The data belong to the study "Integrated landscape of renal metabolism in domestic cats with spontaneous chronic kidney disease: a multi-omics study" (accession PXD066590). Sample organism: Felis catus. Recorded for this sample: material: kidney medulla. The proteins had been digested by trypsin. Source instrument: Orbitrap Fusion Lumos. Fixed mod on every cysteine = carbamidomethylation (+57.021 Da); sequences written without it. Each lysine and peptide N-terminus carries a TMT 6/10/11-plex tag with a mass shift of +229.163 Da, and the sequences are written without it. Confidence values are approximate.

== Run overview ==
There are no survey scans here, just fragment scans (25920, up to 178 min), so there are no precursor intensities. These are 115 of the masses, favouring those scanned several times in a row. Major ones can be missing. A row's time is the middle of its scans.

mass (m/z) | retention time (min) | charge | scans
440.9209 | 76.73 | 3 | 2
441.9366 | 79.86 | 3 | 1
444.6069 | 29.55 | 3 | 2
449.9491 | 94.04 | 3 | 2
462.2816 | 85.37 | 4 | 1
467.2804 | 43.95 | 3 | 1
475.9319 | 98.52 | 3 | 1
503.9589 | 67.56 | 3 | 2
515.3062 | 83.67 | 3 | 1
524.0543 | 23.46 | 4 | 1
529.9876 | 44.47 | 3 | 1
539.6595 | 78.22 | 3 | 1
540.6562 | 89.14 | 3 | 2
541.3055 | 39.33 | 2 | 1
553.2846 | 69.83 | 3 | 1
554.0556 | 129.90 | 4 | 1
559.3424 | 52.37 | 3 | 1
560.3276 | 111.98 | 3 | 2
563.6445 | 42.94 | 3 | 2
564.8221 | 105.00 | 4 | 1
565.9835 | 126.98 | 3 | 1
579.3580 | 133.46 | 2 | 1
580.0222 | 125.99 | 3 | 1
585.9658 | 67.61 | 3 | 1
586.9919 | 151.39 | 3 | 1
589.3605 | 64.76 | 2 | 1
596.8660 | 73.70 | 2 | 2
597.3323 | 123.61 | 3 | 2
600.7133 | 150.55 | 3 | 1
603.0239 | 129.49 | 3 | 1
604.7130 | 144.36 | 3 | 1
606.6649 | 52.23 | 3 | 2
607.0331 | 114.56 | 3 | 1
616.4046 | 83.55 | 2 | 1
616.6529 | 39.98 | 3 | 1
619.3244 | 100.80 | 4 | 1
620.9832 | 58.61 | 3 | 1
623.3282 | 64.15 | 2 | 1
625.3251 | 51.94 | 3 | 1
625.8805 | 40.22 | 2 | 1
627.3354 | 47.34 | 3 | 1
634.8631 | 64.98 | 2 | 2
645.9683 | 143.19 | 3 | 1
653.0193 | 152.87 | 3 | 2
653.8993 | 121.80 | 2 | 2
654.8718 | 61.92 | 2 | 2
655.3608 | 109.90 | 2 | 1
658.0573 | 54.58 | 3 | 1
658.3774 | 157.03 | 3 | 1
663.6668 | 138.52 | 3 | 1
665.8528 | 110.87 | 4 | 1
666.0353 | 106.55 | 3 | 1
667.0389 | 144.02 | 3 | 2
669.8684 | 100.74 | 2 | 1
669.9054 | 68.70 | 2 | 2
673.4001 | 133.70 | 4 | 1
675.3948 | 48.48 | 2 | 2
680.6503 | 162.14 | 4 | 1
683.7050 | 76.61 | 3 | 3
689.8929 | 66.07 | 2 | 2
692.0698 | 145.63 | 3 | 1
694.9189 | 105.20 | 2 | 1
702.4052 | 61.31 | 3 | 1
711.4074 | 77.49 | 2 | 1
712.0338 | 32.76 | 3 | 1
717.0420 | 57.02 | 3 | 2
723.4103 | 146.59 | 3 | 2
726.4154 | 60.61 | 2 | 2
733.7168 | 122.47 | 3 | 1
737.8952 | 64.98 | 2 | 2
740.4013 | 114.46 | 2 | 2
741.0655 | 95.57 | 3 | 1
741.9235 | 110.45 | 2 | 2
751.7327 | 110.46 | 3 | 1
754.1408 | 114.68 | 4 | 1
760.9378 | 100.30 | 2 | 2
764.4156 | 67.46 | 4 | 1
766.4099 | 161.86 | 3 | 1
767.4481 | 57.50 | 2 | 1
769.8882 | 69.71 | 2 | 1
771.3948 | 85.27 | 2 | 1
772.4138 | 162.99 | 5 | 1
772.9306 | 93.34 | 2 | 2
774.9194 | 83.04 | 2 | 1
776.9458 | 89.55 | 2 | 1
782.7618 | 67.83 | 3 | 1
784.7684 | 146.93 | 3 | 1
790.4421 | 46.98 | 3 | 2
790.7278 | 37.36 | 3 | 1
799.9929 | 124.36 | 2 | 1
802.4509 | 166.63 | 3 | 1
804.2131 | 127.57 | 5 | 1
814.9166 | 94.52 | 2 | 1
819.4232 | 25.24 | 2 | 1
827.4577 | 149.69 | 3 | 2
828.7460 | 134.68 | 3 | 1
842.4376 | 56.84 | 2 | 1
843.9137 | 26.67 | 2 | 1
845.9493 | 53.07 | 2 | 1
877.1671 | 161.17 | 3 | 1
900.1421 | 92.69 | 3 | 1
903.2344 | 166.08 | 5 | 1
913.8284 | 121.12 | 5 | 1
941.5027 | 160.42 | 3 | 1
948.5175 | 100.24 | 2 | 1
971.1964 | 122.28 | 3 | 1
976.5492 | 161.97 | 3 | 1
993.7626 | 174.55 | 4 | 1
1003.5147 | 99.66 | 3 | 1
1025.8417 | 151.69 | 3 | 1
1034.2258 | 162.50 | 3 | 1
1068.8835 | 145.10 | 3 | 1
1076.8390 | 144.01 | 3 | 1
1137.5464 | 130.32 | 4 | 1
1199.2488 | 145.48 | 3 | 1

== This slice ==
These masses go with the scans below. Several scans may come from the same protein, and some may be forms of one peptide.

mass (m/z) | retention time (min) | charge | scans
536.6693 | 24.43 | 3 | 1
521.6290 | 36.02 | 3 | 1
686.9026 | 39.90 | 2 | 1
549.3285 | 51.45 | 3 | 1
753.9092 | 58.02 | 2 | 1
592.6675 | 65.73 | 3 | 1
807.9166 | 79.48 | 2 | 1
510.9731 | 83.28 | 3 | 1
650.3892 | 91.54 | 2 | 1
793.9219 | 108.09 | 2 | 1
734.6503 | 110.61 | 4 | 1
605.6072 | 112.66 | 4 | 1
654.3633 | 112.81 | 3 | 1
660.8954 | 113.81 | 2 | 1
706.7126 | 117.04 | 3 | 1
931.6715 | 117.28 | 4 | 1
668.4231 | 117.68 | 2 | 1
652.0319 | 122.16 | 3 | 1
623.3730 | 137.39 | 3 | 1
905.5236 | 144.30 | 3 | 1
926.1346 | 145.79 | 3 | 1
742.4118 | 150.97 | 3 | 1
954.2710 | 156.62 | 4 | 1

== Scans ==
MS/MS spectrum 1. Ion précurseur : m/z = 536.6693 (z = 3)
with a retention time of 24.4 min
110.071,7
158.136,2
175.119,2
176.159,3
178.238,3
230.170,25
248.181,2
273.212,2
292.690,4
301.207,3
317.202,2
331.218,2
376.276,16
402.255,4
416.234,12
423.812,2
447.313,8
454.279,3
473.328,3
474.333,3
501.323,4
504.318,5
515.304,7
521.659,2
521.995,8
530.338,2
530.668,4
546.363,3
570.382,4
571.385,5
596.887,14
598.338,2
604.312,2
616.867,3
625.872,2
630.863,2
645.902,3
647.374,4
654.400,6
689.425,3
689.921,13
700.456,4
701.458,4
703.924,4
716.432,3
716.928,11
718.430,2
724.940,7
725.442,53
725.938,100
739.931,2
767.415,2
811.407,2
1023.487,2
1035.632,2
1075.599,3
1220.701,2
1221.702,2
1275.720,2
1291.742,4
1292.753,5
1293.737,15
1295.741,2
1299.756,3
What each peak is: 230.170 is tag ion, 273.212 is a1, 301.207 is b1, 376.276 is y1, 416.234 is b2, 423.812 is y3++, 474.333 is y4++, 530.668 is p-H2O+++, 546.363 is y6++, 596.887 is y7++, 604.312 is b4, 616.867 is b8++, 654.400 is y8++
ID: ADTSGTLKK (0.99)

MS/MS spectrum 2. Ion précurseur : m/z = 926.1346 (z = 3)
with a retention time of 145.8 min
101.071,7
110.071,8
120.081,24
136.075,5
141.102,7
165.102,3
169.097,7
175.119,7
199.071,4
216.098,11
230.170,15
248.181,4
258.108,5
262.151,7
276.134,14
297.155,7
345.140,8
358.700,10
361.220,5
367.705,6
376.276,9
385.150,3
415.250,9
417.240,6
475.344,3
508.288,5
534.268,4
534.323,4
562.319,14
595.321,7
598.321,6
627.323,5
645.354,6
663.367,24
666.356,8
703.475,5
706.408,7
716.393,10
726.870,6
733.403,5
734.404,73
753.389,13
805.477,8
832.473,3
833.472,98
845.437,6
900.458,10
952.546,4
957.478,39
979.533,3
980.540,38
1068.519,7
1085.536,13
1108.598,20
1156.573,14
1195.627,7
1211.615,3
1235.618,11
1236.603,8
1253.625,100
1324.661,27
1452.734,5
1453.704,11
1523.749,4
What each peak is: 101.071 is imm. Q, 120.081 is imm. F, 141.102 is internal AP-CO, 169.097 is internal AP, 175.119 is y1, 216.098 is internal QS, 230.170 is tag ion, 258.108 is internal QE, 262.151 is y2, 276.134 is internal FQ, 297.155 is internal PAQ, 345.140 is internal SQE, 361.220 is y3, 415.250 is b2, 508.288 is y4, 534.268 is y10-H2O++, 534.323 is a3, 562.319 is b3, 595.321 is y5, 627.323 is y12++, 645.354 is b4-H2O, 663.367 is b4, 666.356 is y6, 706.408 is a5, 716.393 is b5-H2O, 734.404 is b5, 753.389 is y7, 805.477 is a6, 833.472 is b6, 900.458 is y8, 952.546 is a7, 957.478 is y9, 980.540 is b7, 1068.519 is y10-NH3, 1085.536 is y10, 1108.598 is b8, 1156.573 is y11, 1195.627 is b9, 1235.618 is y12-H2O, 1236.603 is y12-NH3, 1253.625 is y12, 1324.661 is y13, 1452.734 is b11, 1453.704 is y14
ID: NAFTAVFQSQEAPAQGFSASFVSR (0.99)

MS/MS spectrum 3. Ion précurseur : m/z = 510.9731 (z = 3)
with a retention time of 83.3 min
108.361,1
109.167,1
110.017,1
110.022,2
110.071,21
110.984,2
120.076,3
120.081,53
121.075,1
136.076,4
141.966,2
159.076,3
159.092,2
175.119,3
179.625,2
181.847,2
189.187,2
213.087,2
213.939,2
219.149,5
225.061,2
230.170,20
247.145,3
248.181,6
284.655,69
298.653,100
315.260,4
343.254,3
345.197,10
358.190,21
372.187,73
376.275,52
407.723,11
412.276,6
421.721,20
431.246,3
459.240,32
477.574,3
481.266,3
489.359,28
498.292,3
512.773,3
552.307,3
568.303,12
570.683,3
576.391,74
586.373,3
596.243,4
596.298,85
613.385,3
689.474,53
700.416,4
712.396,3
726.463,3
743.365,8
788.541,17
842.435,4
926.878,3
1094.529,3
What each peak is: 110.071 is imm. H, 120.081 is imm. F, 219.149 is internal FV-CO, 230.170 is tag ion, 247.145 is internal FV, 298.653 is b4++, 345.197 is b1, 372.187 is b5++, 376.275 is y1, 421.721 is b6++, 431.246 is a3, 459.240 is b3, 489.359 is y2, 512.773 is b8-H2O++, 568.303 is a4, 576.391 is y3, 596.298 is b4, 689.474 is y4, 743.365 is b5, 788.541 is y5, 842.435 is b6
ID: N[Deamidated]GGHFVISIK (0.99)

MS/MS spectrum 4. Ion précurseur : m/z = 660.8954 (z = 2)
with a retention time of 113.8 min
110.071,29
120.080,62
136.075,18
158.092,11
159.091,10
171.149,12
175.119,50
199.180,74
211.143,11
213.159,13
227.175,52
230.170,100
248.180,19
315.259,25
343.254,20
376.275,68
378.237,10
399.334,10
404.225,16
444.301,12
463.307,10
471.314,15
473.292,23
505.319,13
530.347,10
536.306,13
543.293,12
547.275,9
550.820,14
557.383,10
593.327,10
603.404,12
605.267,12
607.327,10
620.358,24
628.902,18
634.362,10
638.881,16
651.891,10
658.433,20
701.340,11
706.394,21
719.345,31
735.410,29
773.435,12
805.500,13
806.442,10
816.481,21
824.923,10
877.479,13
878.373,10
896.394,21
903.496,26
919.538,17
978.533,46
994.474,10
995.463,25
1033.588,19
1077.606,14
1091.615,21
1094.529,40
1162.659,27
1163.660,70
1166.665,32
What each peak is: 120.080 is imm. F, 158.092 is y1-NH3, 175.119 is y1, 230.170 is tag ion, 315.259 is a1, 343.254 is b1, 444.301 is b2, 557.383 is b3, 651.891 is p-H2O++, 658.433 is b4, 805.500 is b5, 877.479 is y7, 919.538 is b6, 978.533 is y8, 1033.588 is b7
ID: ITLTFNNLR (0.99)

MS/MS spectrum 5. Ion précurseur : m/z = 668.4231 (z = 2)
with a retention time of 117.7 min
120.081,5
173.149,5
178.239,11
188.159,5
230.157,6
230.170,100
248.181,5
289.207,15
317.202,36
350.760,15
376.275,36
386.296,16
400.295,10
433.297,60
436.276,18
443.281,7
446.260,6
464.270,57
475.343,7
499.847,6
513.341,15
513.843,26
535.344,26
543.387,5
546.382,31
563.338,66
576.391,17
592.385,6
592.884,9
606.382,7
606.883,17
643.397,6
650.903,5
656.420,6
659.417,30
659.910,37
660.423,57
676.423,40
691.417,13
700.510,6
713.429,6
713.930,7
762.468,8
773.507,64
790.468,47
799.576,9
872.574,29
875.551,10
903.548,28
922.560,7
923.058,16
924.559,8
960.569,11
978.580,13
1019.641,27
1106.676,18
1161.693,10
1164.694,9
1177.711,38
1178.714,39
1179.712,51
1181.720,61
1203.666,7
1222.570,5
What each peak is: 120.081 is imm. F, 230.170 is tag ion, 289.207 is a1, 317.202 is b1, 376.275 is y1, 433.297 is y2, 436.276 is a2, 446.260 is b2-H2O, 464.270 is b2, 535.344 is a3, 546.382 is y3, 563.338 is b3, 643.397 is y4-NH3, 659.417 is p-H2O++, 659.910 is p-NH3++, 660.423 is y4, 676.423 is b4, 762.468 is a5, 773.507 is y5, 790.468 is b5, 872.574 is y6, 875.551 is a6, 903.548 is b6, 960.569 is b7, 1019.641 is y7
ID: SFVLNLGK (0.99)

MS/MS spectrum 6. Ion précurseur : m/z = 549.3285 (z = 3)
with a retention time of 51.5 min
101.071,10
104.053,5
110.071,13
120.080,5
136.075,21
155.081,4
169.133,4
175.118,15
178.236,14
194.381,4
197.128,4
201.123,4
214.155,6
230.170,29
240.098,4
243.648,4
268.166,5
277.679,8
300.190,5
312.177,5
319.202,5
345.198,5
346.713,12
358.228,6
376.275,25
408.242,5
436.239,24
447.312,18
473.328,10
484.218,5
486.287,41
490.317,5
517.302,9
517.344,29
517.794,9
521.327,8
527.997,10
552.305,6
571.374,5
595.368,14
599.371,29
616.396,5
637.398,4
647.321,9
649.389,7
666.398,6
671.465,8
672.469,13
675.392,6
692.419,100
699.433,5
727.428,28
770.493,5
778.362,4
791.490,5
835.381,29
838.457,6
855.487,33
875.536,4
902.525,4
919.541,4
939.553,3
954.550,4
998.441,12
What each peak is: 101.071 is imm. Q, 110.071 is imm. H, 155.081 is internal PG, 169.133 is internal VP-CO, 175.118 is y1, 197.128 is internal VP, 230.170 is tag ion, 268.166 is internal PGL, 312.177 is y2, 346.713 is y6++, 358.228 is b1, 486.287 is b2, 571.374 is a3, 595.368 is y5, 599.371 is b3, 675.392 is y6-NH3, 692.419 is y6, 699.433 is a4, 727.428 is b4, 791.490 is y7, 838.457 is b5-NH3, 855.487 is b5, 902.525 is y8-NH3, 919.541 is y8, 954.550 is b6
ID: QQLQQVPGLLHR (0.99)

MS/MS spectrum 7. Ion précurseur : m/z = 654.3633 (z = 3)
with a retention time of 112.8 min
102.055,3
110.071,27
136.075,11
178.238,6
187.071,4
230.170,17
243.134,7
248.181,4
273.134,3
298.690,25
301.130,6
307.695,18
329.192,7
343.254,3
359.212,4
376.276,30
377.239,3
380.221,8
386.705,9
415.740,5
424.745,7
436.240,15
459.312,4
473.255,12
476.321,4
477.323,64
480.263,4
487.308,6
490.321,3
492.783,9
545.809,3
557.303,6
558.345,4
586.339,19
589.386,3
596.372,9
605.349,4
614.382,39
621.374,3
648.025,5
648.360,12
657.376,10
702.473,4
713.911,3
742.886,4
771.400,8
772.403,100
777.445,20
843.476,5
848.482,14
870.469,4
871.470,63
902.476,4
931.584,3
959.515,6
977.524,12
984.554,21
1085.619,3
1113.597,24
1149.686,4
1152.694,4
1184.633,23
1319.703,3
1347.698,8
What each peak is: 102.055 is imm. E, 110.071 is imm. H, 136.075 is imm. Y, 187.071 is internal AD, 230.170 is tag ion, 243.134 is internal LE, 273.134 is internal YH-CO, 298.690 is y3-H2O++, 301.130 is internal YH, 307.695 is y3++, 359.212 is b1, 376.276 is y1, 380.221 is y4-H2O++, 415.740 is y5-H2O++, 424.745 is y5++, 459.312 is y2-H2O, 473.255 is b2, 477.323 is y2, 480.263 is y6-H2O++, 545.809 is y7++, 558.345 is a3, 586.339 is b3, 596.372 is y3-H2O, 614.382 is y3, 648.360 is p-H2O+++, 657.376 is b4, 742.886 is b11++, 772.403 is b5, 777.445 is y4, 843.476 is a6, 848.482 is y5, 871.470 is b6, 959.515 is y6-H2O, 977.524 is y6, 984.554 is b7, 1113.597 is b8, 1184.633 is b9, 1319.703 is a10, 1347.698 is b10
ID: ENIADVLEAYHTK (0.99)

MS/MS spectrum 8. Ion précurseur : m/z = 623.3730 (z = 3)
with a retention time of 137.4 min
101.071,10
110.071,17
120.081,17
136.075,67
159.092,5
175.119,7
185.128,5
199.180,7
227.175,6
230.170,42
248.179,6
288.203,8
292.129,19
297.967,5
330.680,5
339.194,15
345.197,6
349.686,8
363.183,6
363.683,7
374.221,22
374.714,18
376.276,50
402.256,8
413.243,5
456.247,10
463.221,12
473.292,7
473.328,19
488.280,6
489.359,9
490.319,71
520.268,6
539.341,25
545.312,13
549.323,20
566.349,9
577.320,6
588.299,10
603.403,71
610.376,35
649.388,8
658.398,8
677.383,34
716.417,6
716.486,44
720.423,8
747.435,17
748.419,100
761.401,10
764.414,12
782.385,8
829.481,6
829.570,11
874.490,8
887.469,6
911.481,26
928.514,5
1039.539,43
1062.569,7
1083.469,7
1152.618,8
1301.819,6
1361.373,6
What each peak is: 101.071 is imm. Q, 120.081 is imm. F, 136.075 is imm. Y, 199.180 is internal IL-CO, 227.175 is internal IL, 230.170 is tag ion, 292.129 is internal YQ, 376.276 is y1, 402.256 is b2, 473.292 is y2-NH3, 490.319 is y2, 549.323 is b3, 603.403 is y3, 649.388 is a4, 677.383 is b4, 716.486 is y4, 720.423 is a5, 748.419 is b5, 829.570 is y5, 911.481 is b6, 1039.539 is b7, 1152.618 is b8
ID: ATFQAYQILINK (0.99)

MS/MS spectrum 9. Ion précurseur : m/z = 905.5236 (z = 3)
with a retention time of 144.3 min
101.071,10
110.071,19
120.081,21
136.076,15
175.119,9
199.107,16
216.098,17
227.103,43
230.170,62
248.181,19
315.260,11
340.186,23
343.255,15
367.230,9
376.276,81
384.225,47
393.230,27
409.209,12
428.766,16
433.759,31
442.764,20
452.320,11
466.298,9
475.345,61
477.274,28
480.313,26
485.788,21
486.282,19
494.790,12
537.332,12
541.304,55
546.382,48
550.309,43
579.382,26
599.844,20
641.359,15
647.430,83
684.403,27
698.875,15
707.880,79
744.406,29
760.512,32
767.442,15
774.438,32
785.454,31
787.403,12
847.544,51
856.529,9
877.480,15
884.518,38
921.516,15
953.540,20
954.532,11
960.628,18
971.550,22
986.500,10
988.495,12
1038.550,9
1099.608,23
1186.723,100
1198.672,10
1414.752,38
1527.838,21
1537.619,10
What each peak is: 101.071 is imm. Q, 110.071 is imm. H, 120.081 is imm. F, 199.107 is internal PE-CO, 216.098 is internal SQ, 227.103 is internal PE, 230.170 is tag ion, 315.260 is a1, 340.186 is internal IPE, 343.255 is b1, 376.276 is y1, 384.225 is b5-H2O++, 393.230 is b5++, 433.759 is b6-H2O++, 442.764 is b6++, 452.320 is a2, 475.345 is y2, 477.274 is b7-H2O++, 480.313 is b2, 486.282 is b7++, 537.332 is b3, 541.304 is b8-H2O++, 546.382 is y3, 550.309 is b8++, 599.844 is b9++, 641.359 is b10-H2O++, 647.430 is y4, 684.403 is b4, 698.875 is b11-H2O++, 707.880 is b11++, 760.512 is y5, 767.442 is b5-H2O, 785.454 is b5, 847.544 is y6, 856.529 is a6, 884.518 is b6, 953.540 is b7-H2O, 960.628 is y7, 971.550 is b7, 1099.608 is b8, 1186.723 is y9, 1198.672 is b9, 1414.752 is b11, 1527.838 is b12
ID: IHGFTVSQVTDIPELSLTAVK isolated at M+1 (0.99)

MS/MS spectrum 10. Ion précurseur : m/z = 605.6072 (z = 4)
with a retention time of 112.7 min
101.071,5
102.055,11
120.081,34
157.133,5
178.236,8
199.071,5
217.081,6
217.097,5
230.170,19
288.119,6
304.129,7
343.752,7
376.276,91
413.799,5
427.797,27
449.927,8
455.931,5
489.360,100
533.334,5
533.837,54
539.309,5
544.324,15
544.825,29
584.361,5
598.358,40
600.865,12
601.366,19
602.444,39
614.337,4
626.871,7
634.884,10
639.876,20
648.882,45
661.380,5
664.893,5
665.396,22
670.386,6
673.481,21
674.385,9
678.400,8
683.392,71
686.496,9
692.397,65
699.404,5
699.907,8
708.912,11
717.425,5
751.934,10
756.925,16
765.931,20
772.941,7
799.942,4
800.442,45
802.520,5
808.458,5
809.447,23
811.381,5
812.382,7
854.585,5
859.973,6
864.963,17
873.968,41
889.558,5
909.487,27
What each peak is: 102.055 is imm. E, 120.081 is imm. F, 199.071 is internal SE-H2O, 217.081 is internal SE, 230.170 is tag ion, 288.119 is internal SEA, 343.752 is b2++, 376.276 is y1, 427.797 is b4++, 489.360 is y2, 533.837 is b6++, 598.358 is b7++, 602.444 is y3, 639.876 is b8-H2O++, 648.882 is b8++, 673.481 is y4, 683.392 is b9-H2O++, 686.496 is b2, 692.397 is b9++, 756.925 is b10-H2O++, 765.931 is b10++, 800.442 is b11-H2O++, 802.520 is y5, 809.447 is b11++, 854.585 is b4, 864.963 is b12-H2O++, 873.968 is b12++, 889.558 is y6, 909.487 is b13++
ID: VKPAPDETSFSEALLK (0.99)

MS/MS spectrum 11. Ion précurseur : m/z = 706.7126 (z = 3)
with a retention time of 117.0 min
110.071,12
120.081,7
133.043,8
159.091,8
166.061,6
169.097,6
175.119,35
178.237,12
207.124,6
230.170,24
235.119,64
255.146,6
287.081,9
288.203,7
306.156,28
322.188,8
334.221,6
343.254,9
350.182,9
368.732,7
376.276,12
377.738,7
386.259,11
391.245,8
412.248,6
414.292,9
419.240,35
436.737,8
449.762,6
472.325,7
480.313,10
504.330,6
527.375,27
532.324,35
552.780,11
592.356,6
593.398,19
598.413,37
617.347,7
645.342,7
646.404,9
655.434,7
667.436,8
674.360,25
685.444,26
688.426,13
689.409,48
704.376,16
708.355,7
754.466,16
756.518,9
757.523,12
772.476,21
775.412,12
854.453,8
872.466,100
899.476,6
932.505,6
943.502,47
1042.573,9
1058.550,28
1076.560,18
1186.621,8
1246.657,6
What each peak is: 133.043 is imm. C(cam), 169.097 is internal AP, 175.119 is y1, 230.170 is tag ion, 255.146 is y2-NH3, 414.292 is b2, 436.737 is y8++, 527.375 is b3, 598.413 is b4, 617.347 is y5, 667.436 is b5-H2O, 685.444 is b5, 704.376 is y6, 754.466 is b6-H2O, 772.476 is b6, 775.412 is y7, 854.453 is y8-H2O, 872.466 is y8, 932.505 is b7, 943.502 is y9, 1042.573 is y10, 1058.550 is b9-H2O, 1076.560 is b9, 1186.621 is y12, 1246.657 is b11
ID: ALLASSCGSVAPASIMTPR (0.99)

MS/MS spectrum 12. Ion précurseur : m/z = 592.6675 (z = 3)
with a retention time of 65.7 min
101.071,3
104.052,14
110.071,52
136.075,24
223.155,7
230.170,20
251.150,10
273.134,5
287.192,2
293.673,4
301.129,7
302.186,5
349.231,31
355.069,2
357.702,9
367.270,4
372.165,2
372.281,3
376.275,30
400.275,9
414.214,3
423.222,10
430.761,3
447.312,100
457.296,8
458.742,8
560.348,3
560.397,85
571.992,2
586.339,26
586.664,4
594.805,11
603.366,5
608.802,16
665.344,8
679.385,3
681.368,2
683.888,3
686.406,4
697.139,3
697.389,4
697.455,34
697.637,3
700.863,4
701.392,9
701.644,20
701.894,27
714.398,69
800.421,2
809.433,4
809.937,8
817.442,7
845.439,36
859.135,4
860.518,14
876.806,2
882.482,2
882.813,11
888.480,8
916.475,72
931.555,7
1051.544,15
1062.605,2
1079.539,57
What each peak is: 101.071 is imm. Q, 104.052 is imm. M, 110.071 is imm. H, 136.075 is imm. Y, 223.155 is internal HL-CO, 230.170 is tag ion, 251.150 is internal HL, 273.134 is internal YH-CO, 287.192 is b1, 301.129 is internal YH, 349.231 is y4++, 372.165 is internal AYH, 372.281 is a2, 376.275 is y1, 400.275 is b2, 414.214 is internal YHL, 430.761 is y5++, 447.312 is y2, 457.296 is b3, 560.397 is y3, 586.339 is b4, 586.664 is p-H2O+++, 608.802 is b9++, 665.344 is b10++, 686.406 is a5, 697.455 is y4, 700.863 is b11++, 714.398 is b5, 817.442 is a6, 845.439 is b6, 860.518 is y5, 888.480 is a7, 916.475 is b7, 931.555 is y6, 1051.544 is a8, 1062.605 is y7, 1079.539 is b8
ID: GIGEQMAYHLAK (0.99)

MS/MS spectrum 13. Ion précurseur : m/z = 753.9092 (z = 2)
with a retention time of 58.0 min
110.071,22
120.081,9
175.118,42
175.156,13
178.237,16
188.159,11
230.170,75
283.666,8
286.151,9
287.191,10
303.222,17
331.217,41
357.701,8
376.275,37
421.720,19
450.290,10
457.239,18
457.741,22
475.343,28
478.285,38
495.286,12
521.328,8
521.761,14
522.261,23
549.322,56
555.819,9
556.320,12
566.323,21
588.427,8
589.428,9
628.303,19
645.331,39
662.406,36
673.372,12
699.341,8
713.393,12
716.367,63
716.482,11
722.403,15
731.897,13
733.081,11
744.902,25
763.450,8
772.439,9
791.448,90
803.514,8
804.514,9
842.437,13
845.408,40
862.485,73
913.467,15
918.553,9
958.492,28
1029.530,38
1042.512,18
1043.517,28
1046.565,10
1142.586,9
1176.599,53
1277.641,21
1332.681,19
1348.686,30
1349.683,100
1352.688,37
What each peak is: 120.081 is imm. F, 175.118 is y1, 230.170 is tag ion, 286.151 is y2-NH3, 303.222 is a1, 331.217 is b1, 450.290 is a2, 478.285 is b2, 521.328 is a3, 549.322 is b3, 628.303 is y6-NH3, 645.331 is y6, 662.406 is b4, 699.341 is y7-NH3, 716.367 is y7, 744.902 is p-H2O++, 763.450 is a5, 791.448 is b5, 845.408 is y8, 862.485 is b6, 958.492 is y9, 1029.530 is y10, 1046.565 is b8, 1176.599 is y11
ID: TFALEAPSSAQR (0.99)

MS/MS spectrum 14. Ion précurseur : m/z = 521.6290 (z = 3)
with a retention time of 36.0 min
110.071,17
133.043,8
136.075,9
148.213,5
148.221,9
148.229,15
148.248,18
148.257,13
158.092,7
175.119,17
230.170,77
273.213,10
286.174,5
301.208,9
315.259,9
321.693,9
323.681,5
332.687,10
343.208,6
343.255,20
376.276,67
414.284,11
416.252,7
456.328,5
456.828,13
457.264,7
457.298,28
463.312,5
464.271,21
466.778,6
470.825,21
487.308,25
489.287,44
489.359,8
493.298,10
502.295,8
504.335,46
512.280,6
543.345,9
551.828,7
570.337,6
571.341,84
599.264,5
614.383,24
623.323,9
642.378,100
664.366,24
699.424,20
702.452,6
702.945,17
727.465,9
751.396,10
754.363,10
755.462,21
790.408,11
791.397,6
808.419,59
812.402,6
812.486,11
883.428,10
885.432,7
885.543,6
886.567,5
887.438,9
What each peak is: 133.043 is imm. C(cam), 230.170 is tag ion, 315.259 is a1, 332.687 is y3++, 343.255 is b1, 376.276 is y1, 457.298 is b2, 487.308 is y2-NH3, 504.335 is y2, 543.345 is a3, 571.341 is b3, 614.383 is a4, 642.378 is b4, 664.366 is y3, 727.465 is a5, 751.396 is y4, 755.462 is b5, 790.408 is y5-H2O, 791.397 is y5-NH3, 808.419 is y5, 812.486 is b6
ID: LNNAIGSCQK (0.99)

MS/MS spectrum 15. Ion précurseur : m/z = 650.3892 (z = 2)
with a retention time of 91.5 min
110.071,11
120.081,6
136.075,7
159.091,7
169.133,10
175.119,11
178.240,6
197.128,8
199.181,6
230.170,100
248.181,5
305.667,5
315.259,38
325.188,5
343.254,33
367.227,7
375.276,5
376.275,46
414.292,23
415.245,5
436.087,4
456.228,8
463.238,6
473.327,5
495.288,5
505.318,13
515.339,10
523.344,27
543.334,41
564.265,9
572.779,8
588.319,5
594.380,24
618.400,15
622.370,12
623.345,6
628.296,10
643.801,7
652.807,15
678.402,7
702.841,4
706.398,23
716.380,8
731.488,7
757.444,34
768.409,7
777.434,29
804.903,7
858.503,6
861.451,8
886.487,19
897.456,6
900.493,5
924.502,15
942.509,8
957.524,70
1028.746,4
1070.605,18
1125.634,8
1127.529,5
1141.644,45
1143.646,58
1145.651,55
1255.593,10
What each peak is: 120.081 is imm. F, 136.075 is imm. Y, 230.170 is tag ion, 315.259 is a1, 343.254 is b1, 376.275 is y1, 414.292 is b2, 515.339 is a3, 523.344 is y2, 543.334 is b3, 594.380 is y3, 678.402 is a4, 706.398 is b4, 757.444 is y4, 777.434 is b5, 886.487 is y5, 924.502 is b6, 957.524 is y6
ID: IAEYAFK (0.99)

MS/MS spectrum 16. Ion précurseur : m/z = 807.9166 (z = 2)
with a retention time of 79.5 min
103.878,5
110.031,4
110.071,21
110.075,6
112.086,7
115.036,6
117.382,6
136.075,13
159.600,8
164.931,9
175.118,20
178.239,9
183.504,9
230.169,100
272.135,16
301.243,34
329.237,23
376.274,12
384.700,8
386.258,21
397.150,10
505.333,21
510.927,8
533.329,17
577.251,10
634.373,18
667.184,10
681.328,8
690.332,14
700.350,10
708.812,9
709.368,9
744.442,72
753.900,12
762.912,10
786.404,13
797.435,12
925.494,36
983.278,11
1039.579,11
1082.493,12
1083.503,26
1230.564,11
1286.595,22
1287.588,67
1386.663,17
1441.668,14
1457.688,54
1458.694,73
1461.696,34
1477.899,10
What each peak is: 112.086 is imm. R-NH3, 136.075 is imm. Y, 175.118 is y1, 230.169 is tag ion, 272.135 is y2-NH3, 301.243 is a1, 329.237 is b1, 386.258 is b2, 505.333 is a3, 533.329 is b3, 577.251 is y5, 634.373 is b4, 690.332 is y6, 797.435 is b5, 925.494 is b6, 1082.493 is y9, 1286.595 is y11
ID: VGFTYQIAGCNR (0.99)

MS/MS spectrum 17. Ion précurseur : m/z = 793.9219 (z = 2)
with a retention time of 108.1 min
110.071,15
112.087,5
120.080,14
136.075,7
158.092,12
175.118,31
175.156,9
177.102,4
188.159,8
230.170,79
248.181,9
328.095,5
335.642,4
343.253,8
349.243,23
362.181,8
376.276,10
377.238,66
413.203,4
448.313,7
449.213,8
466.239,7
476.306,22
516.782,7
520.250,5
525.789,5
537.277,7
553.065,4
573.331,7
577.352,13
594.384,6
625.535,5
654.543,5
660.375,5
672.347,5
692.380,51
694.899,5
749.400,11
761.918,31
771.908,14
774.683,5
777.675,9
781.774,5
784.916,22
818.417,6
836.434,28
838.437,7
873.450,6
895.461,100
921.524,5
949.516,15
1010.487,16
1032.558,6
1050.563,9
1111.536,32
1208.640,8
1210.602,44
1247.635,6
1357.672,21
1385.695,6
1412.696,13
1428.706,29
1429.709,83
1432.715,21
What each peak is: 112.087 is imm. R-NH3, 120.080 is imm. F, 158.092 is y1-NH3, 175.118 is y1, 230.170 is tag ion, 349.243 is a1, 362.181 is y3-NH3, 377.238 is b1, 448.313 is a2, 449.213 is y4-NH3, 466.239 is y4, 476.306 is b2, 520.250 is y5-NH3, 537.277 is y5, 577.352 is b3, 692.380 is b4, 749.400 is b5, 784.916 is p-H2O++, 818.417 is b6-H2O, 836.434 is b6, 838.437 is y8, 895.461 is y9, 921.524 is a7, 949.516 is b7, 1010.487 is y10, 1032.558 is b8-H2O, 1050.563 is b8, 1111.536 is y11, 1208.640 is b10, 1210.602 is y12, 1247.635 is b11-H2O
ID: FVTDGSLTASGFR (0.99)

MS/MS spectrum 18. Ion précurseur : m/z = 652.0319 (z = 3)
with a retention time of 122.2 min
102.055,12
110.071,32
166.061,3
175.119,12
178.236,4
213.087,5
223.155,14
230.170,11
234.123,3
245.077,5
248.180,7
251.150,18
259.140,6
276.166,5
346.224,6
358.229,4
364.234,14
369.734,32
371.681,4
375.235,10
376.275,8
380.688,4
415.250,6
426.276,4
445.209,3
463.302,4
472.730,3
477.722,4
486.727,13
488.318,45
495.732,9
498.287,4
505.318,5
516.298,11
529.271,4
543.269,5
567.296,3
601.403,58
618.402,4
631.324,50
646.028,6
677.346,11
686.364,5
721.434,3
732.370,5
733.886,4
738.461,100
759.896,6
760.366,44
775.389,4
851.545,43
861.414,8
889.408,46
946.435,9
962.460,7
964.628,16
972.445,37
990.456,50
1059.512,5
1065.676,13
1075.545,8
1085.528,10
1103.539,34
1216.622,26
What each peak is: 102.055 is imm. E, 110.071 is imm. H, 175.119 is y1, 223.155 is internal IH-CO, 230.170 is tag ion, 245.077 is internal DE, 251.150 is internal IH, 259.140 is y2-NH3, 276.166 is y2, 358.229 is b2, 364.234 is internal LIH, 369.734 is y6++, 375.235 is y3, 415.250 is b3, 426.276 is y7++, 463.302 is internal HIIV, 488.318 is y4, 498.287 is b4-H2O, 516.298 is b4, 601.403 is y5, 631.324 is b5, 646.028 is p-H2O+++, 677.346 is b11++, 721.434 is y6-NH3, 732.370 is a6, 733.886 is b12++, 738.461 is y6, 760.366 is b6, 851.545 is y7, 861.414 is a7, 889.408 is b7, 962.460 is a8, 964.628 is y8, 972.445 is b8-H2O, 990.456 is b8, 1065.676 is y9, 1075.545 is a9, 1085.528 is b9-H2O, 1103.539 is b9, 1216.622 is b10
ID: GAGTDEETLIHIIVTR (0.99)

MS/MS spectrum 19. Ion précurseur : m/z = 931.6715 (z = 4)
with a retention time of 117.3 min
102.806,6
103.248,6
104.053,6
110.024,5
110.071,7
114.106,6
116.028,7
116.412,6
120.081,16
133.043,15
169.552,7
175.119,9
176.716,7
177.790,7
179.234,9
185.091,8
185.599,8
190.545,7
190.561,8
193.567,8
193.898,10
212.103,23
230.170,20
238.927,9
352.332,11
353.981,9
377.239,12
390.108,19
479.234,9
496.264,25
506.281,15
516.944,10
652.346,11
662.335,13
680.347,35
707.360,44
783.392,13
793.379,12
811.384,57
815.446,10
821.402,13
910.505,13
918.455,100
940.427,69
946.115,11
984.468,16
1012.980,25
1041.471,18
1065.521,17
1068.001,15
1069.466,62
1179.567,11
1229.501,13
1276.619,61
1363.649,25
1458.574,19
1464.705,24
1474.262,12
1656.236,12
What each peak is: 104.053 is imm. M, 110.071 is imm. H, 120.081 is imm. F, 133.043 is imm. C(cam), 175.119 is y1, 185.091 is internal SP, 212.103 is internal PN, 230.170 is tag ion, 377.239 is b1, 390.108 is internal CGGD, 479.234 is y4-NH3, 496.264 is y4, 506.281 is b2, 662.335 is b4-H2O, 680.347 is b4, 707.360 is y6, 783.392 is a5, 793.379 is b5-H2O, 811.384 is b5, 821.402 is y7, 918.455 is y8, 940.427 is b6, 984.468 is y18++, 1012.980 is y19++, 1041.471 is a7, 1065.521 is y9, 1068.001 is y20-H2O++, 1069.466 is b7, 1179.567 is y10, 1229.501 is b8, 1276.619 is y11, 1363.649 is y12, 1458.574 is b11, 1464.705 is y13
ID: FESSMEECGGDLQGPTGTFTSPNFPNPNPHSR (0.99)

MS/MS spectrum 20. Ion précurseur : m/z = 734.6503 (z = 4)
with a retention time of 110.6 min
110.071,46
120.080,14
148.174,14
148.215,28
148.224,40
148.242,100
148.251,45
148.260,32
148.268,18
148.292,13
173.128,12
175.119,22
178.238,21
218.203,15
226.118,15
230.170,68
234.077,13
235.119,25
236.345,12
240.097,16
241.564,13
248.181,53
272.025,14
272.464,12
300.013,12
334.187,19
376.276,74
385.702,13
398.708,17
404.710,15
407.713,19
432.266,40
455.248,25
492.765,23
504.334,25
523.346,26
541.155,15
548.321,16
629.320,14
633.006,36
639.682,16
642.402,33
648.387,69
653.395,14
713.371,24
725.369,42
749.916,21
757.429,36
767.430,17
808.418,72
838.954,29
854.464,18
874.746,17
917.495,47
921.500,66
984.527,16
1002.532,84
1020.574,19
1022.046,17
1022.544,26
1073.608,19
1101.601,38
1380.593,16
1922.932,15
What each peak is: 110.071 is imm. H, 230.170 is tag ion, 334.187 is internal VPH, 376.276 is y1, 404.710 is y5++, 432.266 is b2, 504.334 is y2, 642.402 is b4, 648.387 is y4, 713.371 is internal PHVLEH, 757.429 is b5, 808.418 is y5, 838.954 is b14++, 917.495 is y14++, 921.500 is y6, 984.527 is b8-H2O, 1002.532 is b8, 1020.574 is y7, 1073.608 is a9, 1101.601 is b9
ID: TTPLDSTGVPHVLEHTVLCGSQK isolated at M+1 (0.99)

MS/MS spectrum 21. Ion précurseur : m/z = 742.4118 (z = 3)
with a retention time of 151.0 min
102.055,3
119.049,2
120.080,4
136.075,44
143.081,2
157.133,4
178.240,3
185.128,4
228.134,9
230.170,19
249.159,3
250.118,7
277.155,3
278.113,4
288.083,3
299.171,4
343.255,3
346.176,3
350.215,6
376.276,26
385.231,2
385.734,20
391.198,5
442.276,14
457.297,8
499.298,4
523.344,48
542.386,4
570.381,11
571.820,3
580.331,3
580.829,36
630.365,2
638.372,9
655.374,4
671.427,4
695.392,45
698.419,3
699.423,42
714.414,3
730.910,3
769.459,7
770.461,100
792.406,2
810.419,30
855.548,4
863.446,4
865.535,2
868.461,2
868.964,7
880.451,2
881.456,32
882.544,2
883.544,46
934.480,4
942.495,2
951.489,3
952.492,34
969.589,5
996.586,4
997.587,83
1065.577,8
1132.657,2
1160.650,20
What each peak is: 102.055 is imm. E, 120.080 is imm. F, 136.075 is imm. Y, 143.081 is internal AA, 157.133 is internal AI-CO, 185.128 is internal AI, 228.134 is internal NL, 230.170 is tag ion, 249.159 is internal YL-CO, 250.118 is internal NY-CO, 277.155 is internal YL, 278.113 is internal NY, 288.083 is internal DGD, 299.171 is internal AIN, 343.255 is b1, 376.276 is y1, 391.198 is internal INY, 457.297 is b2, 523.344 is y2, 542.386 is a3, 570.381 is b3, 638.372 is y3, 671.427 is a4, 695.392 is y4, 699.423 is b4, 770.461 is b5, 792.406 is y5-H2O, 810.419 is y5, 855.548 is a6, 863.446 is y6-H2O, 865.535 is b6-H2O, 881.456 is y6, 883.544 is b6, 934.480 is y7-H2O, 952.492 is y7, 969.589 is a7, 997.587 is b7, 1065.577 is y8, 1132.657 is a8, 1160.650 is b8
ID: LNLEAINYLAADGDFK (0.99)

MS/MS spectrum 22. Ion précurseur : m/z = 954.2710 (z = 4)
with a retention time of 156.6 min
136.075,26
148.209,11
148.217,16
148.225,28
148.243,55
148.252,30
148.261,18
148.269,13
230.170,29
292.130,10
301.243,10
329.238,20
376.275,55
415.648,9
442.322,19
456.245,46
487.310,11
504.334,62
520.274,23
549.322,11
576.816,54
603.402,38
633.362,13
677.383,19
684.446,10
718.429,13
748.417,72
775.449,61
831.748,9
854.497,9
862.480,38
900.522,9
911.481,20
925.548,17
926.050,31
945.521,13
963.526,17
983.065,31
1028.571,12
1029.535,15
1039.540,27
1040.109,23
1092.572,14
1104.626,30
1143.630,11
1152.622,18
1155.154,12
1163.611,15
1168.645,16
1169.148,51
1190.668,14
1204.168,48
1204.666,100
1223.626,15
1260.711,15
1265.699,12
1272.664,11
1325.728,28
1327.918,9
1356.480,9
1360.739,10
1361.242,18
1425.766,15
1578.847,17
What each peak is: 136.075 is imm. Y, 230.170 is tag ion, 292.130 is internal YQ, 376.275 is y1, 487.310 is y2-NH3, 504.334 is y2, 549.322 is b3, 603.402 is y3, 677.383 is b4, 718.429 is y4, 748.417 is b5, 775.449 is y5, 862.480 is y6, 911.481 is b6, 925.548 is b12++, 926.050 is b12++ isotope, 945.521 is y7-H2O, 963.526 is y7, 983.065 is b13++, 1039.540 is b7, 1092.572 is y8, 1152.622 is b8, 1163.611 is y9, 1168.645 is b16++, 1169.148 is b16++ isotope, 1204.168 is b17++, 1204.666 is b17++ isotope, 1260.711 is b18++, 1265.699 is b9, 1360.739 is b20++, 1361.242 is b20++ isotope
ID: ATFQAYQILINKDIEEAIEAETSGDVQK isolated at M+2 (0.99)

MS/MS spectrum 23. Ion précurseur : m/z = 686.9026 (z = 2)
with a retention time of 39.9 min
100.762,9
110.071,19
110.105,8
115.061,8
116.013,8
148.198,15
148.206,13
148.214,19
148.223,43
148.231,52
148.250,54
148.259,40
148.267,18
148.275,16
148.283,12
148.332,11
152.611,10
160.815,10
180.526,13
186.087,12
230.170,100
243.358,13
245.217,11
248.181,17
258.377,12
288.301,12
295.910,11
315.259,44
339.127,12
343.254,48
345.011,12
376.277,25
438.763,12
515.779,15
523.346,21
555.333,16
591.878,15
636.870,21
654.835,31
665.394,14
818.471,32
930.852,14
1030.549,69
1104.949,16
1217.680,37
What each peak is: 110.071 is imm. H, 230.170 is tag ion, 315.259 is a1, 343.254 is b1, 376.277 is y1, 515.779 is y7++, 523.346 is y2, 555.333 is b3, 818.471 is y5, 1030.549 is y7
ID: LPDGHTFK (0.90)

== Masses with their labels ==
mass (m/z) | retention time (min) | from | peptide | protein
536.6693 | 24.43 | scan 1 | ADTSGTLKK | ANXA13
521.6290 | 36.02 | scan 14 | LNNAIGSCQK | HIBCH
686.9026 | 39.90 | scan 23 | LPDGHTFK | LGALS1
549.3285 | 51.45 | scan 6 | QQLQQVPGLLHR | TTLL12
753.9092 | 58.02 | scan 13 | TFALEAPSSAQR | CUBN
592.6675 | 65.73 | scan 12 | GIGEQMAYHLAK | HSD11B1
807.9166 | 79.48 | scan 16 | VGFTYQIAGCNR | CUBN
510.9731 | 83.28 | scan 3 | N[Deamidated]GGHFVISIK | FBLL1
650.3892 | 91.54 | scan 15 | IAEYAFK | IDH3G
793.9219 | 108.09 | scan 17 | FVTDGSLTASGFR | CUBN
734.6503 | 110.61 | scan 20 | TTPLDSTGVPHVLEHTVLCGSQK isolated at M+1 | PITRM1
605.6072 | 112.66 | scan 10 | VKPAPDETSFSEALLK | ILF2
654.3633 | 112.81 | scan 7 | ENIADVLEAYHTK | HIBCH
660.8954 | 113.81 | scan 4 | ITLTFNNLR | CUBN
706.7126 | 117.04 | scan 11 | ALLASSCGSVAPASIMTPR | CUBN
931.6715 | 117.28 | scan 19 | FESSMEECGGDLQGPTGTFTSPNFPNPNPHSR | CUBN
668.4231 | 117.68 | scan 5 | SFVLNLGK | LGALS1
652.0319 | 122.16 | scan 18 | GAGTDEETLIHIIVTR | ANXA13
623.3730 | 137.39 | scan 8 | ATFQAYQILINK | ANXA13
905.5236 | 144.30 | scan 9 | IHGFTVSQVTDIPELSLTAVK isolated at M+1 | PITRM1
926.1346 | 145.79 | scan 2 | NAFTAVFQSQEAPAQGFSASFVSR | CUBN
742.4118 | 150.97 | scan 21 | LNLEAINYLAADGDFK | LGALS1
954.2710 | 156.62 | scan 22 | ATFQAYQILINKDIEEAIEAETSGDVQK isolated at M+2 | ANXA13

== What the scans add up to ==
- Scans 1, 8, 18 and 22: 4 peptides of Annexin (ANXA13, A0ABI7YC11). These scans cover residues 183-191, 248-275 and 301-316 of its 357 residues.
- Scans 2, 4, 11, 13, 16, 17 and 19: 7 peptides of Cubilin (CUBN, A0ABI7YTC7). These scans cover residues 2427-2439, 2442-2473, 2487-2495, 2874-2916, 3200-3211 and 3383-3394 of its 3620 residues.
- Scans 5, 21 and 23: 3 peptides of Galectin (LGALS1, A0ABI8A288). These scans cover residues 53-60, 124-131 and 136-151 of its 158 residues.
- Scans 7 and 14: 2 peptides of 3-hydroxyisobutyryl-CoA hydrolase (HIBCH, A0ABI7ZCK7). These scans cover residues 124-133 and 238-250 of its 418 residues.
- Scans 9 and 20: 2 peptides of Pitrilysin metalloproteinase 1 (PITRM1, A0ABI7Z466). These scans cover residues 44-64 and 92-114 of its 1038 residues.